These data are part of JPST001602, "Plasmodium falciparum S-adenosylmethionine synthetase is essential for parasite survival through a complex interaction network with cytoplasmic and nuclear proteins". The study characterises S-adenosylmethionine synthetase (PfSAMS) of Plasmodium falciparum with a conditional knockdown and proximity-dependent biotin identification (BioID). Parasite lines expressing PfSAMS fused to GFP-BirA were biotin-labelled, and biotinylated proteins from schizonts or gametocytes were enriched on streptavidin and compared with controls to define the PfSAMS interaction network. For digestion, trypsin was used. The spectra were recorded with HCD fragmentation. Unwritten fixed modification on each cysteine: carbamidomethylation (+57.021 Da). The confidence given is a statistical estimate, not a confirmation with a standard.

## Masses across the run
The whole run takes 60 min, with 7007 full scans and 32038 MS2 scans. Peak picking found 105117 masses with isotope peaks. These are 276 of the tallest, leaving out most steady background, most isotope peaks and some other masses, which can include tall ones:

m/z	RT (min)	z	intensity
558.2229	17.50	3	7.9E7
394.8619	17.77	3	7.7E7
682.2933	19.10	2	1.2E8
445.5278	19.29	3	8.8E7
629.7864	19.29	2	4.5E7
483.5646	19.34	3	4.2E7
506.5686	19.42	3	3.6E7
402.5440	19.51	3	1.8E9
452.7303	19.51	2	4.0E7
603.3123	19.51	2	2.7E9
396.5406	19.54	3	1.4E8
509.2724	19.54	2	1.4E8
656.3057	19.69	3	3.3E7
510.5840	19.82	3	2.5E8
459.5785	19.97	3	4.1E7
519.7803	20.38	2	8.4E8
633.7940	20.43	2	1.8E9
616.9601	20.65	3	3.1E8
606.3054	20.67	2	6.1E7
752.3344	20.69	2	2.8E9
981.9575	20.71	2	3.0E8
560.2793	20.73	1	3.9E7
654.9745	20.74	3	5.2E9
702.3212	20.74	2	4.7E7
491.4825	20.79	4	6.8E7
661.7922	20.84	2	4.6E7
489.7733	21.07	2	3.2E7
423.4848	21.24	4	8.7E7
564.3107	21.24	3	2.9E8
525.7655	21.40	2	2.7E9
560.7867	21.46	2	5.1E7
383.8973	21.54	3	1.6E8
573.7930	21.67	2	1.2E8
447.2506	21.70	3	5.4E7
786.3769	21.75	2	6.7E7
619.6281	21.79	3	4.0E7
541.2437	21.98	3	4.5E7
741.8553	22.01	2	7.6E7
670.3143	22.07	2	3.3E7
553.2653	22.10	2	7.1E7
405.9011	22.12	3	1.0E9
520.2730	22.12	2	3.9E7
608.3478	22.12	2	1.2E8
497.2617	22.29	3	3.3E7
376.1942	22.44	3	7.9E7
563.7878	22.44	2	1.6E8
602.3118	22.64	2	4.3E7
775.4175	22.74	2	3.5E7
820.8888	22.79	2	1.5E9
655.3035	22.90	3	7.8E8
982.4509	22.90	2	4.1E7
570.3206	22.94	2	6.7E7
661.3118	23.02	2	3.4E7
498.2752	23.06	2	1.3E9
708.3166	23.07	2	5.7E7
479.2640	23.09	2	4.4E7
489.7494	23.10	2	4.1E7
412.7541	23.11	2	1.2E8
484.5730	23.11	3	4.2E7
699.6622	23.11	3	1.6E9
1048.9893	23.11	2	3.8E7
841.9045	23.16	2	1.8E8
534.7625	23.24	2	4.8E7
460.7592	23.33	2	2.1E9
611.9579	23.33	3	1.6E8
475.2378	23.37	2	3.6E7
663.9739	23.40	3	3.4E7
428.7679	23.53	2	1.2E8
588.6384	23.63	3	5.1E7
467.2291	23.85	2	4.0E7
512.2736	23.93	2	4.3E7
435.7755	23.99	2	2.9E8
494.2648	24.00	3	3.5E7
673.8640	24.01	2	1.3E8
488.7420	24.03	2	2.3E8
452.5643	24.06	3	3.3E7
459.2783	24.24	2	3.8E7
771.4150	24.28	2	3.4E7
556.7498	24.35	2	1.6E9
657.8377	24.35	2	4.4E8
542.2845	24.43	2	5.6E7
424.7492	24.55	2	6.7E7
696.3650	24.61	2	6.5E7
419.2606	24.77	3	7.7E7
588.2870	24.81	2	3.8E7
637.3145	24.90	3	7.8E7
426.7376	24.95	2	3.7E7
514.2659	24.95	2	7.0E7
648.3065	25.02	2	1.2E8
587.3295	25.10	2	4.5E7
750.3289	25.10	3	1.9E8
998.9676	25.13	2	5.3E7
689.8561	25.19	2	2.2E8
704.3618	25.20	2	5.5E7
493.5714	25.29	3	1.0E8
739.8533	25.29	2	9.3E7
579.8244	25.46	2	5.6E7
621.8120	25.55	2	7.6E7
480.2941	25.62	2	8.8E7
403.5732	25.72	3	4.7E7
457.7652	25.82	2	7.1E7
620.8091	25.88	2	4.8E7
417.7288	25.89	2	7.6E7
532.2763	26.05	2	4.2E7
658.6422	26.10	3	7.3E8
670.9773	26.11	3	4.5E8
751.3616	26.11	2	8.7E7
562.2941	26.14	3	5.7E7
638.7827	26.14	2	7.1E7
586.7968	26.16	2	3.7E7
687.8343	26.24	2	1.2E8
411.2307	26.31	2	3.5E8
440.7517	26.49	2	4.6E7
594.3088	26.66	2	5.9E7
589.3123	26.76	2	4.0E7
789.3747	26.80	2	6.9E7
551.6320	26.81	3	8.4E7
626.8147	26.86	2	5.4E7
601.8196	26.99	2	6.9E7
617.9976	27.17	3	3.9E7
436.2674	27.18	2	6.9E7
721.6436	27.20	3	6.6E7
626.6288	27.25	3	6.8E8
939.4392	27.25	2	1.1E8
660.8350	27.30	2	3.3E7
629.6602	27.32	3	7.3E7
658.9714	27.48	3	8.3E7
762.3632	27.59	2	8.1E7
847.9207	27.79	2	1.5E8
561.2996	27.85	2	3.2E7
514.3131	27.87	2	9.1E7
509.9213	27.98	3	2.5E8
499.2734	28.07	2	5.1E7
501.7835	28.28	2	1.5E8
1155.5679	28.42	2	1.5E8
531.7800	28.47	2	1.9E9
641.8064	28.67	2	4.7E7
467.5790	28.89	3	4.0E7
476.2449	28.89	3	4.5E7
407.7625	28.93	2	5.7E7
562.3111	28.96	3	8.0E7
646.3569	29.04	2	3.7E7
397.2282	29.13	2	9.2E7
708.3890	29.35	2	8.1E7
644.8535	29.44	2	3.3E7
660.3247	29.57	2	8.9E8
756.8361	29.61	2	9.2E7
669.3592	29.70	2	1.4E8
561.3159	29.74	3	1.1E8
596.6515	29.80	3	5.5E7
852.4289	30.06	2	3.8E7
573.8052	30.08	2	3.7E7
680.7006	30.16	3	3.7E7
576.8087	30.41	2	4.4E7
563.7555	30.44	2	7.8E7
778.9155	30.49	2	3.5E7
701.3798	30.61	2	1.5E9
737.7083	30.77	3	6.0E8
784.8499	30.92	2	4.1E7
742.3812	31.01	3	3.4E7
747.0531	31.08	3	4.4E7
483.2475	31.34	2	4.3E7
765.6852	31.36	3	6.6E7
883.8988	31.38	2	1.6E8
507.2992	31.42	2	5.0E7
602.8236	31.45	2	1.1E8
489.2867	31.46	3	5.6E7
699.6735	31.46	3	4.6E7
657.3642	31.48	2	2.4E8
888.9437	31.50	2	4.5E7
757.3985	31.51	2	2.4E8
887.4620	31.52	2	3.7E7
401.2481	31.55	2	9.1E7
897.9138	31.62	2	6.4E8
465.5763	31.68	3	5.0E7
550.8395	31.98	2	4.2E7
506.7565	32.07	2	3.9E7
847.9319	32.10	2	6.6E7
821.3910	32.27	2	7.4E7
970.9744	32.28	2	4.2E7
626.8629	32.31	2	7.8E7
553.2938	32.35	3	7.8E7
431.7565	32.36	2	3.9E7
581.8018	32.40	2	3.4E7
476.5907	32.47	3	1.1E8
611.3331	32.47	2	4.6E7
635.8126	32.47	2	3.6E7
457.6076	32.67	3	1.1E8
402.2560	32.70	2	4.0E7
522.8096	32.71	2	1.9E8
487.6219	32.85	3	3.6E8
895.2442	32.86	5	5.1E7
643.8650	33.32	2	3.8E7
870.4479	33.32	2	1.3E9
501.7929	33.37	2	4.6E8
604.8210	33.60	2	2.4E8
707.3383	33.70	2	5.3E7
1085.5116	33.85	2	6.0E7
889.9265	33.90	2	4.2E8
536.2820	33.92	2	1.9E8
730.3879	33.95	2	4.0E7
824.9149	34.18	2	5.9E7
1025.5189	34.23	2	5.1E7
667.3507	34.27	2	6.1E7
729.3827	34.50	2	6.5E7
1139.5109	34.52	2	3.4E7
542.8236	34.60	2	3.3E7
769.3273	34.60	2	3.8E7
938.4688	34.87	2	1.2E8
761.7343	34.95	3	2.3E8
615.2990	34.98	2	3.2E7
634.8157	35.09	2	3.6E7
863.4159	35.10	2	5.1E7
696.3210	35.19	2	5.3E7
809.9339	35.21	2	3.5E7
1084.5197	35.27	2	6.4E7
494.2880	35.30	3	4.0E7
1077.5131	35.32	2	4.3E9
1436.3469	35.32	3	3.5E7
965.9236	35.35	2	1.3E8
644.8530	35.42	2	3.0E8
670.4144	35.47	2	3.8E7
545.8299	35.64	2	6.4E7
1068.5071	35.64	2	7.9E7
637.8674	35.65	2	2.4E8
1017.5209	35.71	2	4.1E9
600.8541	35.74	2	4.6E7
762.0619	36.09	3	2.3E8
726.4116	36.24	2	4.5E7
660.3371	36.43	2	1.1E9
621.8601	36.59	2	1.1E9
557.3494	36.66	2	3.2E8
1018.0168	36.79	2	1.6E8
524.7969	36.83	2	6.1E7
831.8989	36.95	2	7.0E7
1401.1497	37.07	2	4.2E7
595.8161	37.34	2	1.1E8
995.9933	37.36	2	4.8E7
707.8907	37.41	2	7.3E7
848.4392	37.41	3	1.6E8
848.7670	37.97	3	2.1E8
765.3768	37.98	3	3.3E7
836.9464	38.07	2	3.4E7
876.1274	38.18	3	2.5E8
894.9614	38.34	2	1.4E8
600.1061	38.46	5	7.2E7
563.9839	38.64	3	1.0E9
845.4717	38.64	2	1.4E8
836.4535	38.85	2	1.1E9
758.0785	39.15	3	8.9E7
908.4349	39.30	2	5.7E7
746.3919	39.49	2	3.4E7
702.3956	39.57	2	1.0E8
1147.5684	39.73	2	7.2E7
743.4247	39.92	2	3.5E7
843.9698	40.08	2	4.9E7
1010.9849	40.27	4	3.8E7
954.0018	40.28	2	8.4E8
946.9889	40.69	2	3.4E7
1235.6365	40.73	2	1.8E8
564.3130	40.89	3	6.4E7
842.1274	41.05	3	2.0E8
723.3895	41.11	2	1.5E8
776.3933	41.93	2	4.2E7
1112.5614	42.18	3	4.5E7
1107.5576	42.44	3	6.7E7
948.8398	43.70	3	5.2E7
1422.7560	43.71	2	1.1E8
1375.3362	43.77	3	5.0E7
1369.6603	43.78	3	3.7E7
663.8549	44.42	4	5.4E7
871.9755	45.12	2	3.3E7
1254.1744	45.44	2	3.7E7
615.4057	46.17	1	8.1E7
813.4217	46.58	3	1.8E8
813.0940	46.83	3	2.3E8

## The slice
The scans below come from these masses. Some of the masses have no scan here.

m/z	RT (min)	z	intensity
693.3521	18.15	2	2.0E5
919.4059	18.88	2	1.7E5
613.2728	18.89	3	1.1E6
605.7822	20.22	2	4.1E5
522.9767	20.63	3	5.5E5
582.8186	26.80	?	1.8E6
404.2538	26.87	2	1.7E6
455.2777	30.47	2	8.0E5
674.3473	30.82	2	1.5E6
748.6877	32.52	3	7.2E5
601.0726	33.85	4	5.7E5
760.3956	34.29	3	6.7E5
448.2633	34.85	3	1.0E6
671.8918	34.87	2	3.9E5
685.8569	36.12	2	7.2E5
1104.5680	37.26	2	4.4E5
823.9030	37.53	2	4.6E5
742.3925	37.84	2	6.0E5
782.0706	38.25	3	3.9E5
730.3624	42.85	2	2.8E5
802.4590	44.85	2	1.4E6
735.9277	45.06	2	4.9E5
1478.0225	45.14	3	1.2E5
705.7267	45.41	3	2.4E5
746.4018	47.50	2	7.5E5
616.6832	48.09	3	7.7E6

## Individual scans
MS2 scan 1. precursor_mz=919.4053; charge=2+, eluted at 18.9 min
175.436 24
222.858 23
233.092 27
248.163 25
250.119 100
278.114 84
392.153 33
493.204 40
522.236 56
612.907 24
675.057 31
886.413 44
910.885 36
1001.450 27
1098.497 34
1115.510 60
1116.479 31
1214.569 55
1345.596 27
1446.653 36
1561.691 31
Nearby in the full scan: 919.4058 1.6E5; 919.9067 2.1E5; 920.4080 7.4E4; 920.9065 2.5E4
Plausible peptides:
1. NYNTMVNDHNINCTK, 99%
Marked peaks: 250.119 (a2) | 278.114 (b2) | 1115.510 (y9) | 522.236 (y4) | 1214.569 (y10) | 886.413 (y7) | 493.204 (b4) | 1446.653 (y12) | 910.885 (precursor-NH3++) | 392.153 (b3) | 1001.450 (y8) | 1345.596 (y11) | 248.163 (y2)

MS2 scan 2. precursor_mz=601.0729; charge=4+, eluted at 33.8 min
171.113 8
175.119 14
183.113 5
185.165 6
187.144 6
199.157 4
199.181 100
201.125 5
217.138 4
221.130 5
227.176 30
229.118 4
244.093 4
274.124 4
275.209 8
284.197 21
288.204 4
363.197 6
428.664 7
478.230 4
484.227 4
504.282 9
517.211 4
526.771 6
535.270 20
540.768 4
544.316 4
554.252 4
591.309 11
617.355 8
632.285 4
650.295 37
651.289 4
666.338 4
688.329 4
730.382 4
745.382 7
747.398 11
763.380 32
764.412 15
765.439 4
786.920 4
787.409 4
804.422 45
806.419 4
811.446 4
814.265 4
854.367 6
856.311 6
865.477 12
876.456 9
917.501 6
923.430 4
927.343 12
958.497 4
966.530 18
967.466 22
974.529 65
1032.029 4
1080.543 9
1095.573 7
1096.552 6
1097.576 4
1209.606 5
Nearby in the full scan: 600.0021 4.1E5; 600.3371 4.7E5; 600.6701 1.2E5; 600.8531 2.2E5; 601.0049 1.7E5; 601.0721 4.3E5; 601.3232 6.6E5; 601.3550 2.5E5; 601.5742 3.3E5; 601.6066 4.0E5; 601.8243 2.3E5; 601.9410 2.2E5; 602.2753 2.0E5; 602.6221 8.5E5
Plausible peptides:
1. ILLGDTLHDTNIETTFLNDKK, 90%
Marked peaks: 199.181 (a2) | 227.176 (b2) | 966.530 (y8) | 865.477 (y7) | 747.398 (y6-NH3) | 504.282 (y4) | 617.355 (y5) | 275.209 (y2) | 1095.573 (y9)
Another precursor seems to contribute: IIGLGGVLDTSR (2+), giving 175.119 (y1) | 284.197 (b3) | 363.197 (y3) | 478.230 (y4) | 591.309 (y5) | 804.422 (y8) | 974.529 (y10)

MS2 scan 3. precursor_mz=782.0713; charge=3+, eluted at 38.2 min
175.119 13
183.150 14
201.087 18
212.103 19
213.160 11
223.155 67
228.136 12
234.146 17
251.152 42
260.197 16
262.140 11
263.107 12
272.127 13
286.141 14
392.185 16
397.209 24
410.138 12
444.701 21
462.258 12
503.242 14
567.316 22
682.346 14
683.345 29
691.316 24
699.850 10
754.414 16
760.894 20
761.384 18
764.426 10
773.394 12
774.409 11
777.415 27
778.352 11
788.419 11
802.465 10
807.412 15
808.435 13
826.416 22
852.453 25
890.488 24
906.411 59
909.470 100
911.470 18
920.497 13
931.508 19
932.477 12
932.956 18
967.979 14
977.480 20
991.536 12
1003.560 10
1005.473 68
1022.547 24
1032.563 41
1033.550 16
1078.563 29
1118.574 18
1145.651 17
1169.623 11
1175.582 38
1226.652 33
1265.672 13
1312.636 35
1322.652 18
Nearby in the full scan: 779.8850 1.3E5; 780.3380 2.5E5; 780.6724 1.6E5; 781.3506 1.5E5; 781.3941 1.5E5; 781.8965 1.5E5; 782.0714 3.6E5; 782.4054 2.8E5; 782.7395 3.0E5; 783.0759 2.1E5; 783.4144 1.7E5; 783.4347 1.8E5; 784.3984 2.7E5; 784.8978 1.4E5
Plausible peptides:
1. RYNEQSQVIGFLGGIDGLYSK, 99%
Marked peaks: 909.470 (y9) | 1005.473 (b8) | 906.411 (b7) | 1175.582 (b10) | 1226.652 (y12) | 777.415 (y7-H2O) | 852.453 (y8) | 1022.547 (y10) | 397.209 (y3) | 691.316 (b5) | 567.316 (y5) | 444.701 (b7-H2O++) | 977.480 (a8) | 1118.574 (b9) | 1322.652 (b11) | 234.146 (y2) | 286.141 (GID internal) | 682.346 (y6) | 503.242 (b8++) | 228.136 (QV internal) | 778.352 (b6) | 1169.623 (y11) | 213.160 (VI internal)
Another precursor seems to contribute: GASTTLTELVQSIDK (2+), giving 262.140 (y2) | 462.258 (y4) | 802.465 (y7) | 931.508 (y8) | 1032.563 (y9) | 1145.651 (y10)

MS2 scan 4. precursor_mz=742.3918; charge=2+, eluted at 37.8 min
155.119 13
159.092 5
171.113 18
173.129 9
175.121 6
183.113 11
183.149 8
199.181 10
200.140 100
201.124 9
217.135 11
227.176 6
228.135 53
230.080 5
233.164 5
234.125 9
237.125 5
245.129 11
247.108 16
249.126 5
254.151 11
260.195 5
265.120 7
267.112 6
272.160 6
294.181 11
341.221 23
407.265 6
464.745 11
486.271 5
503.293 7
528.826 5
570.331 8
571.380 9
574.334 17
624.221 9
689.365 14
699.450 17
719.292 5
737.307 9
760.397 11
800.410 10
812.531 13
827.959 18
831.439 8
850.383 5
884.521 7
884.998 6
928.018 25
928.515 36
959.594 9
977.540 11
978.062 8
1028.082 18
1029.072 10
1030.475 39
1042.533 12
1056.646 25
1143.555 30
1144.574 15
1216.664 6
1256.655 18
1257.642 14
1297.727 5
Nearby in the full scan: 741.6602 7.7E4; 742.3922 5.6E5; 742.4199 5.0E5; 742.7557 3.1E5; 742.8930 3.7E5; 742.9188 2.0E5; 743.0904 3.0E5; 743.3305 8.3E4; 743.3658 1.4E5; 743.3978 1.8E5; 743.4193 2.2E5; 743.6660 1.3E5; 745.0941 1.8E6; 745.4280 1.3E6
Plausible peptides:
1. NILLN[+0.9840]DTEYLFK, 95%
Marked peaks: 200.140 (a2) | 228.135 (b2) | 1030.475 (y8) | 1143.555 (y9) | 341.221 (b3) | 1256.655 (y10) | 294.181 (y2) | 800.410 (y6) | 570.331 (y4) | 407.265 (y3)

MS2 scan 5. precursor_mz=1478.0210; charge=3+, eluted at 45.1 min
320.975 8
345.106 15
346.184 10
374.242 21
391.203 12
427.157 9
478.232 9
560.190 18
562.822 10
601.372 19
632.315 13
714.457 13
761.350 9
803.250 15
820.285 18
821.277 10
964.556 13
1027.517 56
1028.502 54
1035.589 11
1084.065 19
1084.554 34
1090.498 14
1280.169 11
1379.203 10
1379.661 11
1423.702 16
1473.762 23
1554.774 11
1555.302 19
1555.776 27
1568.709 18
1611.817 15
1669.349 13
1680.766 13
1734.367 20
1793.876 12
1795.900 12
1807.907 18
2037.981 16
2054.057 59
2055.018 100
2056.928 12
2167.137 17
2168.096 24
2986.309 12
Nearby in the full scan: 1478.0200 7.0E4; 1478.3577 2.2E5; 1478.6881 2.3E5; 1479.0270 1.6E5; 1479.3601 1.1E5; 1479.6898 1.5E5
Plausible peptides:
1. NTNDDMEFEDIYTSSINYLLPEYNKEEEASYLNLINK, 90%
Marked peaks: 2054.057 (y17) | 1027.517 (y17++) | 374.242 (y3) | 601.372 (y5) | 1084.065 (y18++) | 820.285 (b7) | 560.190 (b5) | 2167.137 (y18) | 803.250 (b7-NH3) | 345.106 (NDD internal) | 964.556 (y8) | 714.457 (y6) | 391.203 (INY internal) | 1035.589 (y9) | 1554.774 (y26++) | 1379.203 (y23++) | 761.350 (PEYNKE internal) | 427.157 (b4-H2O) | 478.232 (SINY internal)

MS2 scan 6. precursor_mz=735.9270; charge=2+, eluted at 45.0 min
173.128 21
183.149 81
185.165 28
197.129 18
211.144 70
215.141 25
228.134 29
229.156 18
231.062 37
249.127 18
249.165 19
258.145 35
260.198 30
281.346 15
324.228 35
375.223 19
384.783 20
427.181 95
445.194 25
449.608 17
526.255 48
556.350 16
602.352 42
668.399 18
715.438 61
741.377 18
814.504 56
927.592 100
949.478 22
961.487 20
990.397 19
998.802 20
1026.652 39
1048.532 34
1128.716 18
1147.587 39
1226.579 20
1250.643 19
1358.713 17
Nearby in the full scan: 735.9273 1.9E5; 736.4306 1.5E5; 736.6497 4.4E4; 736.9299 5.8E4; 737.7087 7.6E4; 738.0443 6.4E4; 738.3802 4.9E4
Plausible peptides:
1. DDLTVLVLNLDLK, 99%
Marked peaks: 927.592 (y8) | 427.181 (b4-H2O) | 715.438 (y6) | 814.504 (y7) | 526.255 (b5-H2O) | 602.352 (y5) | 1026.652 (y9) | 231.062 (b2) | 260.198 (y2) | 228.134 (LN internal) | 215.141 (LT internal) | 445.194 (b4) | 375.223 (y3) | 197.129 (LT-H2O internal)

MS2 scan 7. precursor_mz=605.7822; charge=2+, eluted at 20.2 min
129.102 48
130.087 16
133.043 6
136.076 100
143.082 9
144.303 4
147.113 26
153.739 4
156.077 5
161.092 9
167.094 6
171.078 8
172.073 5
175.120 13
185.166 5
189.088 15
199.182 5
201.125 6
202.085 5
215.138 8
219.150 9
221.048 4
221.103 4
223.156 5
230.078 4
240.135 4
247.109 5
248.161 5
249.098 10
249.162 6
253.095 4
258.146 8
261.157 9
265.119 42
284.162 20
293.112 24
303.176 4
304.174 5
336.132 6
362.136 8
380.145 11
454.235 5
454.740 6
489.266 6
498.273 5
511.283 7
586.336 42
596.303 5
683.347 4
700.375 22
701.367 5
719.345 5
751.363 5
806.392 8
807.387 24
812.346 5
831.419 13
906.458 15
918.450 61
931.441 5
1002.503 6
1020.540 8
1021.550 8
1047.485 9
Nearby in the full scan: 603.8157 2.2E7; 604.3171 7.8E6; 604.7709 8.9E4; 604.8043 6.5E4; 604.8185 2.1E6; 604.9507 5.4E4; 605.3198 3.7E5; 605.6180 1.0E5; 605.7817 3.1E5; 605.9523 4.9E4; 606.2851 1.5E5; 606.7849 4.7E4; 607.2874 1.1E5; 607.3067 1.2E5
Plausible peptides:
1. YESMNPNSIR, 99%
Marked peaks: 136.076 (imm Y) | 918.450 (y8) | 265.119 (a2) | 586.336 (y5) | 293.112 (b2) | 700.375 (y6) | 831.419 (y7) | 175.120 (y1) | 380.145 (b3) | 1047.485 (y9) | 362.136 (b3-H2O) | 201.125 (SI internal) | 202.085 (NS internal) | 683.347 (y6-NH3)

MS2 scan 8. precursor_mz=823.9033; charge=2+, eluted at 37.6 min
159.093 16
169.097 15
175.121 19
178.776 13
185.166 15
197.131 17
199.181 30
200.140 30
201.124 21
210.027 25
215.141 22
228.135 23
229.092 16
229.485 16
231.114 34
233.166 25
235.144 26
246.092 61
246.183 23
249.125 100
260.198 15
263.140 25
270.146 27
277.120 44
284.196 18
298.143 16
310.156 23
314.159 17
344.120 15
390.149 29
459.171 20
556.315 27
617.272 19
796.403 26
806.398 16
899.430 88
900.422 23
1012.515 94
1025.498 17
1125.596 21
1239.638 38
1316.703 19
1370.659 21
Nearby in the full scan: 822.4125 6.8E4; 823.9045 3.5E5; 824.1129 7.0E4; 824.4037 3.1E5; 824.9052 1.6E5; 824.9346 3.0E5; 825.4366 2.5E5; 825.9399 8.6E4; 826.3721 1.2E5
Plausible peptides:
1. EFMNIINNDYFVK, 99%
Marked peaks: 249.125 (a2) | 1012.515 (y8) | 899.430 (y7) | 246.092 (MN internal) | 277.120 (b2) | 1239.638 (y10) | 200.140 (NI-CO internal) | 390.149 (b3-H2O) | 556.315 (y4) | 228.135 (NI internal) | 246.183 (y2) | 1125.596 (y9) | 617.272 (b5-H2O) | 229.092 (NN internal) | 344.120 (NND internal)

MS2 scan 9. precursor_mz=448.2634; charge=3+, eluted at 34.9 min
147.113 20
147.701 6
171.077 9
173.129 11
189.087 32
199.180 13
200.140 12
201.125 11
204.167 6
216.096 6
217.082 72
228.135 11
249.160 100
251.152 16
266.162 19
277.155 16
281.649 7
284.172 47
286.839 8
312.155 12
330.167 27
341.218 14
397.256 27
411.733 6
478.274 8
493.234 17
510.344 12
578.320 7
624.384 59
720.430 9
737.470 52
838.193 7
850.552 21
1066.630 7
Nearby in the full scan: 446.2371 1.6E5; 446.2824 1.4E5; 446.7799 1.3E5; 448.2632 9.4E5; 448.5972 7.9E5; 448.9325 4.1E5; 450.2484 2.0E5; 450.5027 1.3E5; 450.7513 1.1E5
Plausible peptides:
1. YISEIINILHK, 99%
Marked peaks: 249.160 (a2) | 217.082 (SE internal) | 624.384 (y5) | 737.470 (y6) | 284.172 (y2) | 189.087 (SE-CO internal) | 397.256 (y3) | 330.167 (ISE internal) | 850.552 (y7) | 147.113 (y1) | 266.162 (y2-H2O) | 493.234 (b4) | 251.152 (LH internal) | 277.155 (b2) | 341.218 (IIN internal) | 312.155 (ISE-H2O internal) | 510.344 (y4) | 200.140 (IN-CO internal) | 201.125 (IS internal) | 173.129 (IS-CO internal) | 228.135 (IN internal) | 1066.630 (y9)

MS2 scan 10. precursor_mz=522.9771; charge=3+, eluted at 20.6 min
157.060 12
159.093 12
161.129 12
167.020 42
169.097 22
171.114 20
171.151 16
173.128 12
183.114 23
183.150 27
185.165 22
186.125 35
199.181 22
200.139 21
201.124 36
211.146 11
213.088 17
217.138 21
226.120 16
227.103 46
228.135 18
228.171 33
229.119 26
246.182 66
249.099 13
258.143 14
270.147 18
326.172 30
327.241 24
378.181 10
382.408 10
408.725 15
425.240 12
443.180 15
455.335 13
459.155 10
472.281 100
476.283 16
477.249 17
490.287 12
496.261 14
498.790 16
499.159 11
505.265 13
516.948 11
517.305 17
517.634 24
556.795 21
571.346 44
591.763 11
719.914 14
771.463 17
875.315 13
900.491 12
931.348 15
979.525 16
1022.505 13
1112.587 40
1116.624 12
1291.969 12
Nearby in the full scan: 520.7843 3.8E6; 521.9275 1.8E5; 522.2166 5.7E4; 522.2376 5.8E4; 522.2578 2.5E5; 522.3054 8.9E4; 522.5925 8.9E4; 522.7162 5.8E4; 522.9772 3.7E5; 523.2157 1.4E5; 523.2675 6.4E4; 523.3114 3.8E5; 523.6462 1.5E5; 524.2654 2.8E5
Plausible peptides:
1. KVVKPDETVVPEVK, 99%
Marked peaks: 472.281 (y4) | 246.182 (y2) | 571.346 (y5) | 1112.587 (y10) | 228.171 (b2) | 326.172 (VPE internal) | 517.634 (precursor-NH3+++ M+1) | 327.241 (b3) | 556.795 (y10++) | 771.463 (y7) | 517.305 (precursor-NH3+++) | 498.790 (b9++) | 443.180 (PDET internal) | 719.914 (y13++) | 455.335 (b4) | 425.240 (VVPE internal) | 211.146 (b2-NH3)

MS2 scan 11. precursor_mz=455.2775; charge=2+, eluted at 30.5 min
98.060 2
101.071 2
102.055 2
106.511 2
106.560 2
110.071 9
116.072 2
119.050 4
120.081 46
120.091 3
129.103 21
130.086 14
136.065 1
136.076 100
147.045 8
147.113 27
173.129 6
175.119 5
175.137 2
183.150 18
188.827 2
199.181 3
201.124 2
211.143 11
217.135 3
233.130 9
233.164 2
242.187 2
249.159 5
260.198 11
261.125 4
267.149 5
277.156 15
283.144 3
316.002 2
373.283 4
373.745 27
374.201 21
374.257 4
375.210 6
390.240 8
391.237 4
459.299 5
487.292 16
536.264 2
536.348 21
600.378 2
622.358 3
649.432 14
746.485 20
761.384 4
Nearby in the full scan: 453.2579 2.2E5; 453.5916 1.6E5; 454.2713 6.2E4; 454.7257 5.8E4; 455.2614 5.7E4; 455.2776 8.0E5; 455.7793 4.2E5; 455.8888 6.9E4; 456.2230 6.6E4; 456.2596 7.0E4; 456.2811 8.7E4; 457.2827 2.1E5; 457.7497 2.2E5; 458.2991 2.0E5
Plausible peptides:
1. YPIYIIK, 98%
Marked peaks: 136.076 (imm Y) | 147.113 (y1) | 373.745 (y6++) | 129.103 (y1-H2O) | 536.348 (y4) | 746.485 (y6) | 183.150 (PI-CO internal) | 487.292 (PIYI internal) | 277.156 (IY internal) | 649.432 (y5) | 130.086 (y1-NH3) | 260.198 (y2) | 211.143 (PI internal) | 233.130 (a2) | 390.240 (IYI internal) | 249.159 (IY-CO internal) | 373.283 (y3) | 261.125 (b2) | 600.378 (PIYII internal) | 242.187 (y2-H2O)

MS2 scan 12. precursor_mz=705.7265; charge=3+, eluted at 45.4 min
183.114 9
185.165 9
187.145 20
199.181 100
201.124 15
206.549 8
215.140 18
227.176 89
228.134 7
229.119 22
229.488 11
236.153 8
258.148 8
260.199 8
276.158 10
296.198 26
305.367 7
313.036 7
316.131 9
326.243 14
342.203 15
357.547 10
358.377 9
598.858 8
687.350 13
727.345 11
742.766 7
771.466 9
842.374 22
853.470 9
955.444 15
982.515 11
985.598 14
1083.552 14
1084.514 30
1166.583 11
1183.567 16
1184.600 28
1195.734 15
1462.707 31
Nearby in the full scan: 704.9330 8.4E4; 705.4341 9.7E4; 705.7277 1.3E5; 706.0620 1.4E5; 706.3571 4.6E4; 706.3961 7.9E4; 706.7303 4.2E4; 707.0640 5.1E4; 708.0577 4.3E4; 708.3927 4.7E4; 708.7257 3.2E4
Plausible peptides:
1. IIVTLLDYTTEDVEHILK, 99%
Marked peaks: 199.181 (a2) | 227.176 (b2) | 1462.707 (y12) | 1184.600 (y10) | 229.119 (LD internal) | 187.145 (y3++) | 215.140 (TL internal) | 201.124 (VT internal) | 342.203 (LLD internal) | 1083.552 (y9) | 326.243 (b3) | 1166.583 (y10-H2O) | 982.515 (y8) | 853.470 (y7) | 183.114 (VT-H2O internal) | 260.199 (y2)

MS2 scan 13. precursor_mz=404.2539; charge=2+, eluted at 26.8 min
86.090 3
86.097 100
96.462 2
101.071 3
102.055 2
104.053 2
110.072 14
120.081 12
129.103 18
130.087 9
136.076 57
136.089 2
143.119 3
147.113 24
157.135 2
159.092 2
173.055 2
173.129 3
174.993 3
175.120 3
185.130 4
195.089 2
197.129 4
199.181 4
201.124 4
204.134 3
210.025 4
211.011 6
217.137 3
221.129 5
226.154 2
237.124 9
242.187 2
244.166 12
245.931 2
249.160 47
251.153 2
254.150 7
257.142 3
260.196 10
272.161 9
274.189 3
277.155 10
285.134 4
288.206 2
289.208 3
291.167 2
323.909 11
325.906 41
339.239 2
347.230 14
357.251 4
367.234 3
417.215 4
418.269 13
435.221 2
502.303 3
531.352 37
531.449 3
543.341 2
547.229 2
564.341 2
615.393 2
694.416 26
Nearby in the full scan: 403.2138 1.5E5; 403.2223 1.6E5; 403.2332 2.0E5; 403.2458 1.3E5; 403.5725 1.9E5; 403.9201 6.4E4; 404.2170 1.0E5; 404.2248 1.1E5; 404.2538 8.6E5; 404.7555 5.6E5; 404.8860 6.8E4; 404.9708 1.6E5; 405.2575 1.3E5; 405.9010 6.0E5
Plausible peptides:
1. LYLASIK, 50%
2. IYIASLK, 50%
Marked peaks, taking the likeliest candidate: 86.097 (imm L/I) | 136.076 (imm Y) | 249.160 (a2) | 531.352 (y5) | 694.416 (y6) | 147.113 (y1) | 129.103 (y1-H2O) | 347.230 (y3) | 418.269 (y4) | 260.196 (y2) | 277.155 (b2) | 130.087 (y1-NH3) | 272.161 (LAS internal) | 254.150 (LAS-H2O internal) | 201.124 (y4-NH3++) | 185.130 (LA internal) | 242.187 (y2-H2O) | 157.135 (LA-CO internal)

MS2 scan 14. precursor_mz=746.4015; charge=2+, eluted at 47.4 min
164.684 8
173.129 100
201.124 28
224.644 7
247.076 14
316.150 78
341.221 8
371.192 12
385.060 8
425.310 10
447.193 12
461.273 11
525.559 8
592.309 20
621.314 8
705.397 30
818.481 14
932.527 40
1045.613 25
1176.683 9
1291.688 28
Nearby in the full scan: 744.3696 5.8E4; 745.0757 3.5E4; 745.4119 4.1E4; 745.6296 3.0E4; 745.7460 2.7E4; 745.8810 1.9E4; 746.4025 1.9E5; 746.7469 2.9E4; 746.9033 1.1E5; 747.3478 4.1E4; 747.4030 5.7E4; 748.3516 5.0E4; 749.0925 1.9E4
Plausible peptides:
1. SIDMINILMNSLK, 99%
Marked peaks: 173.129 (a2) | 316.150 (b3) | 932.527 (y8) | 705.397 (y6) | 201.124 (b2) | 1291.688 (y11) | 1045.613 (y9) | 592.309 (y5) | 247.076 (DM internal) | 818.481 (y7) | 447.193 (b4) | 461.273 (y4) | 341.221 (INI internal)

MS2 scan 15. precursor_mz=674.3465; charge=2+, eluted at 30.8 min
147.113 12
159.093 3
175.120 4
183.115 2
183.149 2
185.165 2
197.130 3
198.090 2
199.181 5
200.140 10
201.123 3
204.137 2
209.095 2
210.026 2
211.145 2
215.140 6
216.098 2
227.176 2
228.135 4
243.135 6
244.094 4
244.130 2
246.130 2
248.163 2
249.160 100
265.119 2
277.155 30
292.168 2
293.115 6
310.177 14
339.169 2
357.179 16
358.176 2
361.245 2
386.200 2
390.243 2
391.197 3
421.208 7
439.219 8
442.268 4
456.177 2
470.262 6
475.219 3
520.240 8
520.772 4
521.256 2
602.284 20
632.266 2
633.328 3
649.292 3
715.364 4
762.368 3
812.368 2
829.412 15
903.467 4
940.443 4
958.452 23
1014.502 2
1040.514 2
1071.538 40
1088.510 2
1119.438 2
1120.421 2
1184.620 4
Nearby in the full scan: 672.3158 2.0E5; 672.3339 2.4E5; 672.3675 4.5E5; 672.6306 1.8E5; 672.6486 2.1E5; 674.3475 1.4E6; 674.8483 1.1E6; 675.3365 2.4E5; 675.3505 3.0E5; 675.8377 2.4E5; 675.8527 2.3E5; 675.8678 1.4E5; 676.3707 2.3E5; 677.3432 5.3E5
Plausible peptides:
1. YIIENIYEYK, 99%
Marked peaks: 249.160 (a2) | 1071.538 (y8) | 277.155 (b2) | 958.452 (y7) | 602.284 (y4) | 357.179 (IEN internal) | 829.412 (y6) | 310.177 (y2) | 147.113 (y1) | 200.140 (NI-CO internal) | 520.240 (ENIY internal) | 439.219 (y3) | 421.208 (y3-H2O) | 215.140 (IE-CO internal) | 293.115 (YE internal) | 470.262 (IIEN internal) | 243.135 (IE internal) | 199.181 (II-CO internal) | 940.443 (y7-H2O) | 228.135 (NI internal) | 715.364 (y5) | 244.094 (EN internal) | 1184.620 (y9) | 391.197 (NIY internal) | 633.328 (b5) | 292.168 (y2-H2O) | 227.176 (II internal) | 339.169 (IEN-H2O internal) | 390.243 (b3) | 456.177 (YEY internal) | 265.119 (YE-CO internal) | 216.098 (EN-CO internal)

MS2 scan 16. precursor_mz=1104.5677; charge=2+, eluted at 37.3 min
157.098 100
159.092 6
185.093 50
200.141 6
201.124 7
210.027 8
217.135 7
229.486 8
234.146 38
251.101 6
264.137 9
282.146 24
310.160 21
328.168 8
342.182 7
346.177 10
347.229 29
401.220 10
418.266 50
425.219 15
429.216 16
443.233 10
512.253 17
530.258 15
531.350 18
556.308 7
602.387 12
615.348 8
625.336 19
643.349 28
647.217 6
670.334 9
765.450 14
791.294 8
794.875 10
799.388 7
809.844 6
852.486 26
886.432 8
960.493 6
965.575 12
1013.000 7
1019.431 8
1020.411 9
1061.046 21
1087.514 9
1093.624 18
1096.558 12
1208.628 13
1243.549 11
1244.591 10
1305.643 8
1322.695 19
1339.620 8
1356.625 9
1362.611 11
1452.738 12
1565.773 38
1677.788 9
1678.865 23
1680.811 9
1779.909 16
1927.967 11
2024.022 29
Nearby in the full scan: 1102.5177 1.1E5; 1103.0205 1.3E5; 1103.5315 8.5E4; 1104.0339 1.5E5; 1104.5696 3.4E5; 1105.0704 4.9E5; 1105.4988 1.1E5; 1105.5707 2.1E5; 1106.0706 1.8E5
Plausible peptides:
1. SPPFTINENDQLSYAIALSK, 99%
Marked peaks: 157.098 (a2) | 418.266 (y4) | 185.093 (b2) | 234.146 (y2) | 1565.773 (y14) | 347.229 (y3) | 2024.022 (y18) | 643.349 (b6) | 852.486 (y8) | 282.146 (b3) | 1678.865 (y15) | 1061.046 (y19++) | 625.336 (b6-H2O) | 1322.695 (y12) | 1093.624 (y10) | 531.350 (y5) | 512.253 (b5-H2O) | 429.216 (b4) | 1779.909 (y16) | 530.258 (b5) | 765.450 (y7) | 965.575 (y9) | 602.387 (y6) | 1243.549 (b11) | 401.220 (a4) | 346.177 (PFT internal) | 1677.788 (b15) | 1356.625 (b12) | 264.137 (b3-H2O) | 615.348 (a6) | 328.168 (PFT-H2O internal) | 1339.620 (b12-NH3) | 886.432 (b8) | 201.124 (LS internal) | 342.182 (PPF internal) | 251.101 (SY internal)

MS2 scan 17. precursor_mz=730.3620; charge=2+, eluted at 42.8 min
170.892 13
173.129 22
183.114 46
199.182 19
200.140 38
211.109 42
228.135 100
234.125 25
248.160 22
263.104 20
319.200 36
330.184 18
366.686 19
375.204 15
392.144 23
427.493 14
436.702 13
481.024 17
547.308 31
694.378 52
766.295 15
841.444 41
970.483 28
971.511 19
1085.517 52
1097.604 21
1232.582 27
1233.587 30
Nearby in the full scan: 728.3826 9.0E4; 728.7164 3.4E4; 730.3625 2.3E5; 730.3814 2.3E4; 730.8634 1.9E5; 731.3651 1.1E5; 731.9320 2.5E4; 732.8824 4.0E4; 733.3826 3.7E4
Plausible peptides:
1. LNFDEFFDIATK, 99%
Marked peaks: 228.135 (b2) | 1085.517 (y9) | 694.378 (y6) | 211.109 (b2-NH3) | 841.444 (y7) | 200.140 (a2) | 319.200 (y3) | 547.308 (y5) | 1233.587 (y10 M+1) | 970.483 (y8) | 1232.582 (y10) | 392.144 (FDE internal) | 248.160 (y2) | 263.104 (FD internal) | 375.204 (b3)

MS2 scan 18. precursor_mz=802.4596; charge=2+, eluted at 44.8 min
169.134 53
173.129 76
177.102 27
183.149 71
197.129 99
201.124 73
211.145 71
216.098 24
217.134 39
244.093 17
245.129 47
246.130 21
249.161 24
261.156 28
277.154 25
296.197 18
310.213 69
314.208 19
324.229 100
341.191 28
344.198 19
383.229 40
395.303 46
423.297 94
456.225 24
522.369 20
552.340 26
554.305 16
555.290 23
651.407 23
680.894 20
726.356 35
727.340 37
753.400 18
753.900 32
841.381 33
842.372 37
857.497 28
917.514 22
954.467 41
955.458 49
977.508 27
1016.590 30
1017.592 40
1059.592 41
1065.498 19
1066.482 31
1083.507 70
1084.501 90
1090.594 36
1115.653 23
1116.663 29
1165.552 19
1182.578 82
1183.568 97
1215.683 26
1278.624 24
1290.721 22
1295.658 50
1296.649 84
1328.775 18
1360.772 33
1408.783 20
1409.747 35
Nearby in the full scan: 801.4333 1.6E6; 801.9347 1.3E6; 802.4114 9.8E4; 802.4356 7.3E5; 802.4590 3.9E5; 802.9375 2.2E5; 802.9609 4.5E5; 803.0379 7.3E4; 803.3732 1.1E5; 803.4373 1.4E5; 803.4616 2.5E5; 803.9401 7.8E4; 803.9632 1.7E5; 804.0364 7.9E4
Plausible peptides:
1. SIISIINLNDFINK, 90%
Marked peaks: 173.129 (a2) | 201.124 (b2) | 383.229 (b4-H2O) | 1090.594 (y9) | 261.156 (y2) | 977.508 (y8) | 314.208 (b3) | 296.197 (b3-H2O)

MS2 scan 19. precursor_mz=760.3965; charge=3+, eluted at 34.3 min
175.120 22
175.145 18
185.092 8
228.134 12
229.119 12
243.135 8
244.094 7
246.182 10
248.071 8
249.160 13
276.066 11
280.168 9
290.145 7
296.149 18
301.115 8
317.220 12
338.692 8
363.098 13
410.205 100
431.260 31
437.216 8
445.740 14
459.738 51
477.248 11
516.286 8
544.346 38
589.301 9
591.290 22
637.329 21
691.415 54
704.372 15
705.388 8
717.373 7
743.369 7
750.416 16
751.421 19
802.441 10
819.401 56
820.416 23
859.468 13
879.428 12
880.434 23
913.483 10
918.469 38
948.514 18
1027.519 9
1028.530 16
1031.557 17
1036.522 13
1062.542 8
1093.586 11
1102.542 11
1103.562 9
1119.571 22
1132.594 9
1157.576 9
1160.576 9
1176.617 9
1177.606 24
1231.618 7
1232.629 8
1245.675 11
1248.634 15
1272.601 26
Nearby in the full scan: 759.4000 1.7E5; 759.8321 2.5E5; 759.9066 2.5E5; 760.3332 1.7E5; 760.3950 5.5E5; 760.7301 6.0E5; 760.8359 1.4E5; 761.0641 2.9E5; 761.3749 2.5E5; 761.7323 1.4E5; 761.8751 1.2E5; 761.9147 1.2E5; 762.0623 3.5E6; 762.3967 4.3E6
Plausible peptides: unidentified

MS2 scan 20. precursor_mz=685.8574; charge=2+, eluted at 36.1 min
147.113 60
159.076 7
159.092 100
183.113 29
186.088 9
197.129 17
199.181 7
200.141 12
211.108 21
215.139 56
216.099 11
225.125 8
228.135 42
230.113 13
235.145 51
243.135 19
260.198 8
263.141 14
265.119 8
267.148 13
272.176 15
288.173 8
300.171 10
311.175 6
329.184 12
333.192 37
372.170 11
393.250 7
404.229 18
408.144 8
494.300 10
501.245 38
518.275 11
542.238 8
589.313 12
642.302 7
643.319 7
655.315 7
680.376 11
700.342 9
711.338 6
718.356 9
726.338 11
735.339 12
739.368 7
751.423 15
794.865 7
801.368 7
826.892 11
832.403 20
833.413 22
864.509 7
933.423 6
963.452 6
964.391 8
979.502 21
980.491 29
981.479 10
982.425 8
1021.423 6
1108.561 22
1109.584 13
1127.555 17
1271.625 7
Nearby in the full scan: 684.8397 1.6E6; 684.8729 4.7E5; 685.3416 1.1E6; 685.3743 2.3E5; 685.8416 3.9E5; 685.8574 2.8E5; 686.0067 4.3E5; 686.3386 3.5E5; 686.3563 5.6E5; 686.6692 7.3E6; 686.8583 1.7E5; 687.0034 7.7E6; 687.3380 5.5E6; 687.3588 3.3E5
Plausible peptides:
1. VYEDIAWTFVK, 99%
Marked peaks: 159.092 (imm W) | 147.113 (y1) | 235.145 (a2) | 1108.561 (y9) | 751.423 (y6) | 263.141 (b2) | 680.376 (y5) | 494.300 (y4) | 408.144 (YED internal) | 864.509 (y7) | 393.250 (y3) | 1271.625 (y10)

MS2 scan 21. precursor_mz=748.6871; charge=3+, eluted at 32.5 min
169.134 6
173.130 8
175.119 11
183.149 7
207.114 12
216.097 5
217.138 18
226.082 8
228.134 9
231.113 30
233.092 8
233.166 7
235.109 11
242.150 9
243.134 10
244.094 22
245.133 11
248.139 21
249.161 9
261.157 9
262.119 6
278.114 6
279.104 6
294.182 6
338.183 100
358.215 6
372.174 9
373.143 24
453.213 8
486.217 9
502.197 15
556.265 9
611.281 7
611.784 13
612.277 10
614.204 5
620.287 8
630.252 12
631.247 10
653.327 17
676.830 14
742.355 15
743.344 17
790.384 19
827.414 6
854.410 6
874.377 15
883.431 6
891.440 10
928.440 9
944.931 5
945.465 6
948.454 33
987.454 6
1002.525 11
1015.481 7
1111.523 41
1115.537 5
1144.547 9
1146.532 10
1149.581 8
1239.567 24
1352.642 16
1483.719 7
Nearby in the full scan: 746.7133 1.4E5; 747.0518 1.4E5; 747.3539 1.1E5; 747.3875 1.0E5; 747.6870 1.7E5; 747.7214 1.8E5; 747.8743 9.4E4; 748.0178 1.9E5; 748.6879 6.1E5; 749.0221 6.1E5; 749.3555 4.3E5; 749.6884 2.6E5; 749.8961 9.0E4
Plausible peptides:
1. QFNEELMIQYGTHSIDYR, 99%
Marked peaks: 338.183 (y2) | 1111.523 (y9) | 948.454 (y8) | 1239.567 (y10) | 244.094 (NE internal) | 248.139 (a2) | 790.384 (y6) | 217.138 (LM-CO internal) | 653.327 (y5) | 743.344 (b6-H2O) | 1352.642 (y11) | 502.197 (b4-NH3) | 742.355 (y12++) | 874.377 (b7-H2O) | 676.830 (y11++) | 611.784 (y10-NH3++) | 630.252 (b5-H2O) | 175.119 (y1) | 245.133 (LM internal) | 631.247 (b5-NH3) | 891.440 (y7) | 243.134 (EL internal) | 242.150 (IQ internal) | 486.217 (NEEL internal) | 372.174 (b3-H2O) | 556.265 (y9++) | 453.213 (y3) | 620.287 (y10++) | 226.082 (NE-H2O internal) | 1483.719 (y12) | 611.281 (y10-H2O++) | 358.215 (LMI internal) | 987.454 (b8-H2O) | 854.410 (y14-H2O++) | 262.119 (FN internal) | 1115.537 (b9-H2O) | 944.931 (b16-H2O++) | 216.097 (NE-CO internal)

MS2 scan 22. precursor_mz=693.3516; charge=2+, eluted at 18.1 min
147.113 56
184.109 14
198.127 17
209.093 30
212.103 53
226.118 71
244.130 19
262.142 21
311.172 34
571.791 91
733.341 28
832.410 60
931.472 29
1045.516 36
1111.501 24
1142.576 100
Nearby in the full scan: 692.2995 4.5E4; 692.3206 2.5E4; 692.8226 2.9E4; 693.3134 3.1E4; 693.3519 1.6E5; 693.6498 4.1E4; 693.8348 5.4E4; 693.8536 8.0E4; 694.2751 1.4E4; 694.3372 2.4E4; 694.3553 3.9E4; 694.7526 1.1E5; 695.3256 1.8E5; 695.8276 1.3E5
Plausible peptides:
1. DKPNVVENVEDK, 99%
Marked peaks: 1142.576 (y10) | 571.791 (y10++) | 226.118 (b2-H2O) | 832.410 (y7) | 147.113 (y1) | 212.103 (PN internal) | 1045.516 (y9) | 311.172 (PNV internal) | 931.472 (y8) | 733.341 (y6) | 262.142 (y2) | 244.130 (b2) | 184.109 (PN-CO internal)

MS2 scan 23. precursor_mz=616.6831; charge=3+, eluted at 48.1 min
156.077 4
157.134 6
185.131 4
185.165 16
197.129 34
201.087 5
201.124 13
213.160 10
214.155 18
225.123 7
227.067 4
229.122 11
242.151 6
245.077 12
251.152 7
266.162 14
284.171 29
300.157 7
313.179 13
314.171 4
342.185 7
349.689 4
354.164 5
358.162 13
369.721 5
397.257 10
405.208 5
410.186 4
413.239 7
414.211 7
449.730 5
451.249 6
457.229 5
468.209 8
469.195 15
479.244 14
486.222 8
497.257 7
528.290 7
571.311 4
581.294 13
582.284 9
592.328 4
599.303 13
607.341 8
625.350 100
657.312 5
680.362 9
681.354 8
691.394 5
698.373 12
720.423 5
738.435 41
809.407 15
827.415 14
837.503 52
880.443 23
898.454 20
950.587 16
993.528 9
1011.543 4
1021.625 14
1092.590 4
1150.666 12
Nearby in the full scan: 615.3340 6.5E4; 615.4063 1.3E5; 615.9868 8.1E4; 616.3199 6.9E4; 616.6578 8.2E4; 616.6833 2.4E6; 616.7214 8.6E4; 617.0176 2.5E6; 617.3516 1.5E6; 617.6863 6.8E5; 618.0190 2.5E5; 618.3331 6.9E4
Plausible peptides:
1. QIEDLVEAIVLPMLHK, 99%
Marked peaks: 625.350 (y5) | 837.503 (y7) | 738.435 (y6) | 284.171 (y2) | 880.443 (b8-H2O) | 898.454 (b8) | 214.155 (a2) | 950.587 (y8) | 185.165 (LV-CO internal) | 469.195 (b4-NH3) | 809.407 (b7-H2O) | 1021.625 (y9) | 266.162 (y2-H2O) | 479.244 (PMLH internal) | 827.415 (b7) | 581.294 (b5-H2O) | 358.162 (IED internal) | 599.303 (b5) | 313.179 (y5++) | 245.077 (ED internal) | 1150.666 (y10) | 698.373 (b6) | 397.257 (y3) | 213.160 (LV internal) | 582.284 (b5-NH3) | 993.528 (b9-H2O) | 680.362 (b6-H2O) | 486.222 (b4) | 468.209 (b4-H2O) | 225.123 (b2-NH3) | 413.239 (LVEA internal) | 300.157 (VEA internal) | 251.152 (LH internal) | 342.185 (LPM internal) | 242.151 (b2) | 457.229 (EDLV internal) | 201.087 (EA internal) | 369.721 (y6++) | 354.164 (b3-NH3) | 227.067 (ED-H2O internal) | 314.171 (EAI internal) | 1092.590 (b10-H2O) | 1011.543 (b9) | 571.311 (a5)

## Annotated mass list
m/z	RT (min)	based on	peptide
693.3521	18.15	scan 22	DKPNVVENVEDK
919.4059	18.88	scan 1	NYNTMVNDHNINCTK
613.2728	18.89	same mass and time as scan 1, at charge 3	NYNTMVNDHNINCTK
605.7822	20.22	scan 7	YESMNPNSIR
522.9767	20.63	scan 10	KVVKPDETVVPEVK
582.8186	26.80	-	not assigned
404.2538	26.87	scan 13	LYLASIK (I or L uncertain)
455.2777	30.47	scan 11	YPIYIIK
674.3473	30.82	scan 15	YIIENIYEYK
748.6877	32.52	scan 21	QFNEELMIQYGTHSIDYR
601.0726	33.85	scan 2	ILLGDTLHDTNIETTFLNDKK
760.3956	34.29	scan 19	not assigned
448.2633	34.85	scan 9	YISEIINILHK
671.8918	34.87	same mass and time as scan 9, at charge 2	YISEIINILHK
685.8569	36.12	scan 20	VYEDIAWTFVK
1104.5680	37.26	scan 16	SPPFTINENDQLSYAIALSK
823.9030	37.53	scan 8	EFMNIINNDYFVK
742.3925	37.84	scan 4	NILLN[+0.9840]DTEYLFK
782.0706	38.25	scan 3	RYNEQSQVIGFLGGIDGLYSK
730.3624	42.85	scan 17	LNFDEFFDIATK
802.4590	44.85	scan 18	SIISIINLNDFINK
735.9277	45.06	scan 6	DDLTVLVLNLDLK
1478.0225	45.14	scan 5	NTNDDMEFEDIYTSSINYLLPEYNKEEEASYLNLINK
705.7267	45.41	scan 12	IIVTLLDYTTEDVEHILK
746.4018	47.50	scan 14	SIDMINILMNSLK
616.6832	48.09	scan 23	QIEDLVEAIVLPMLHK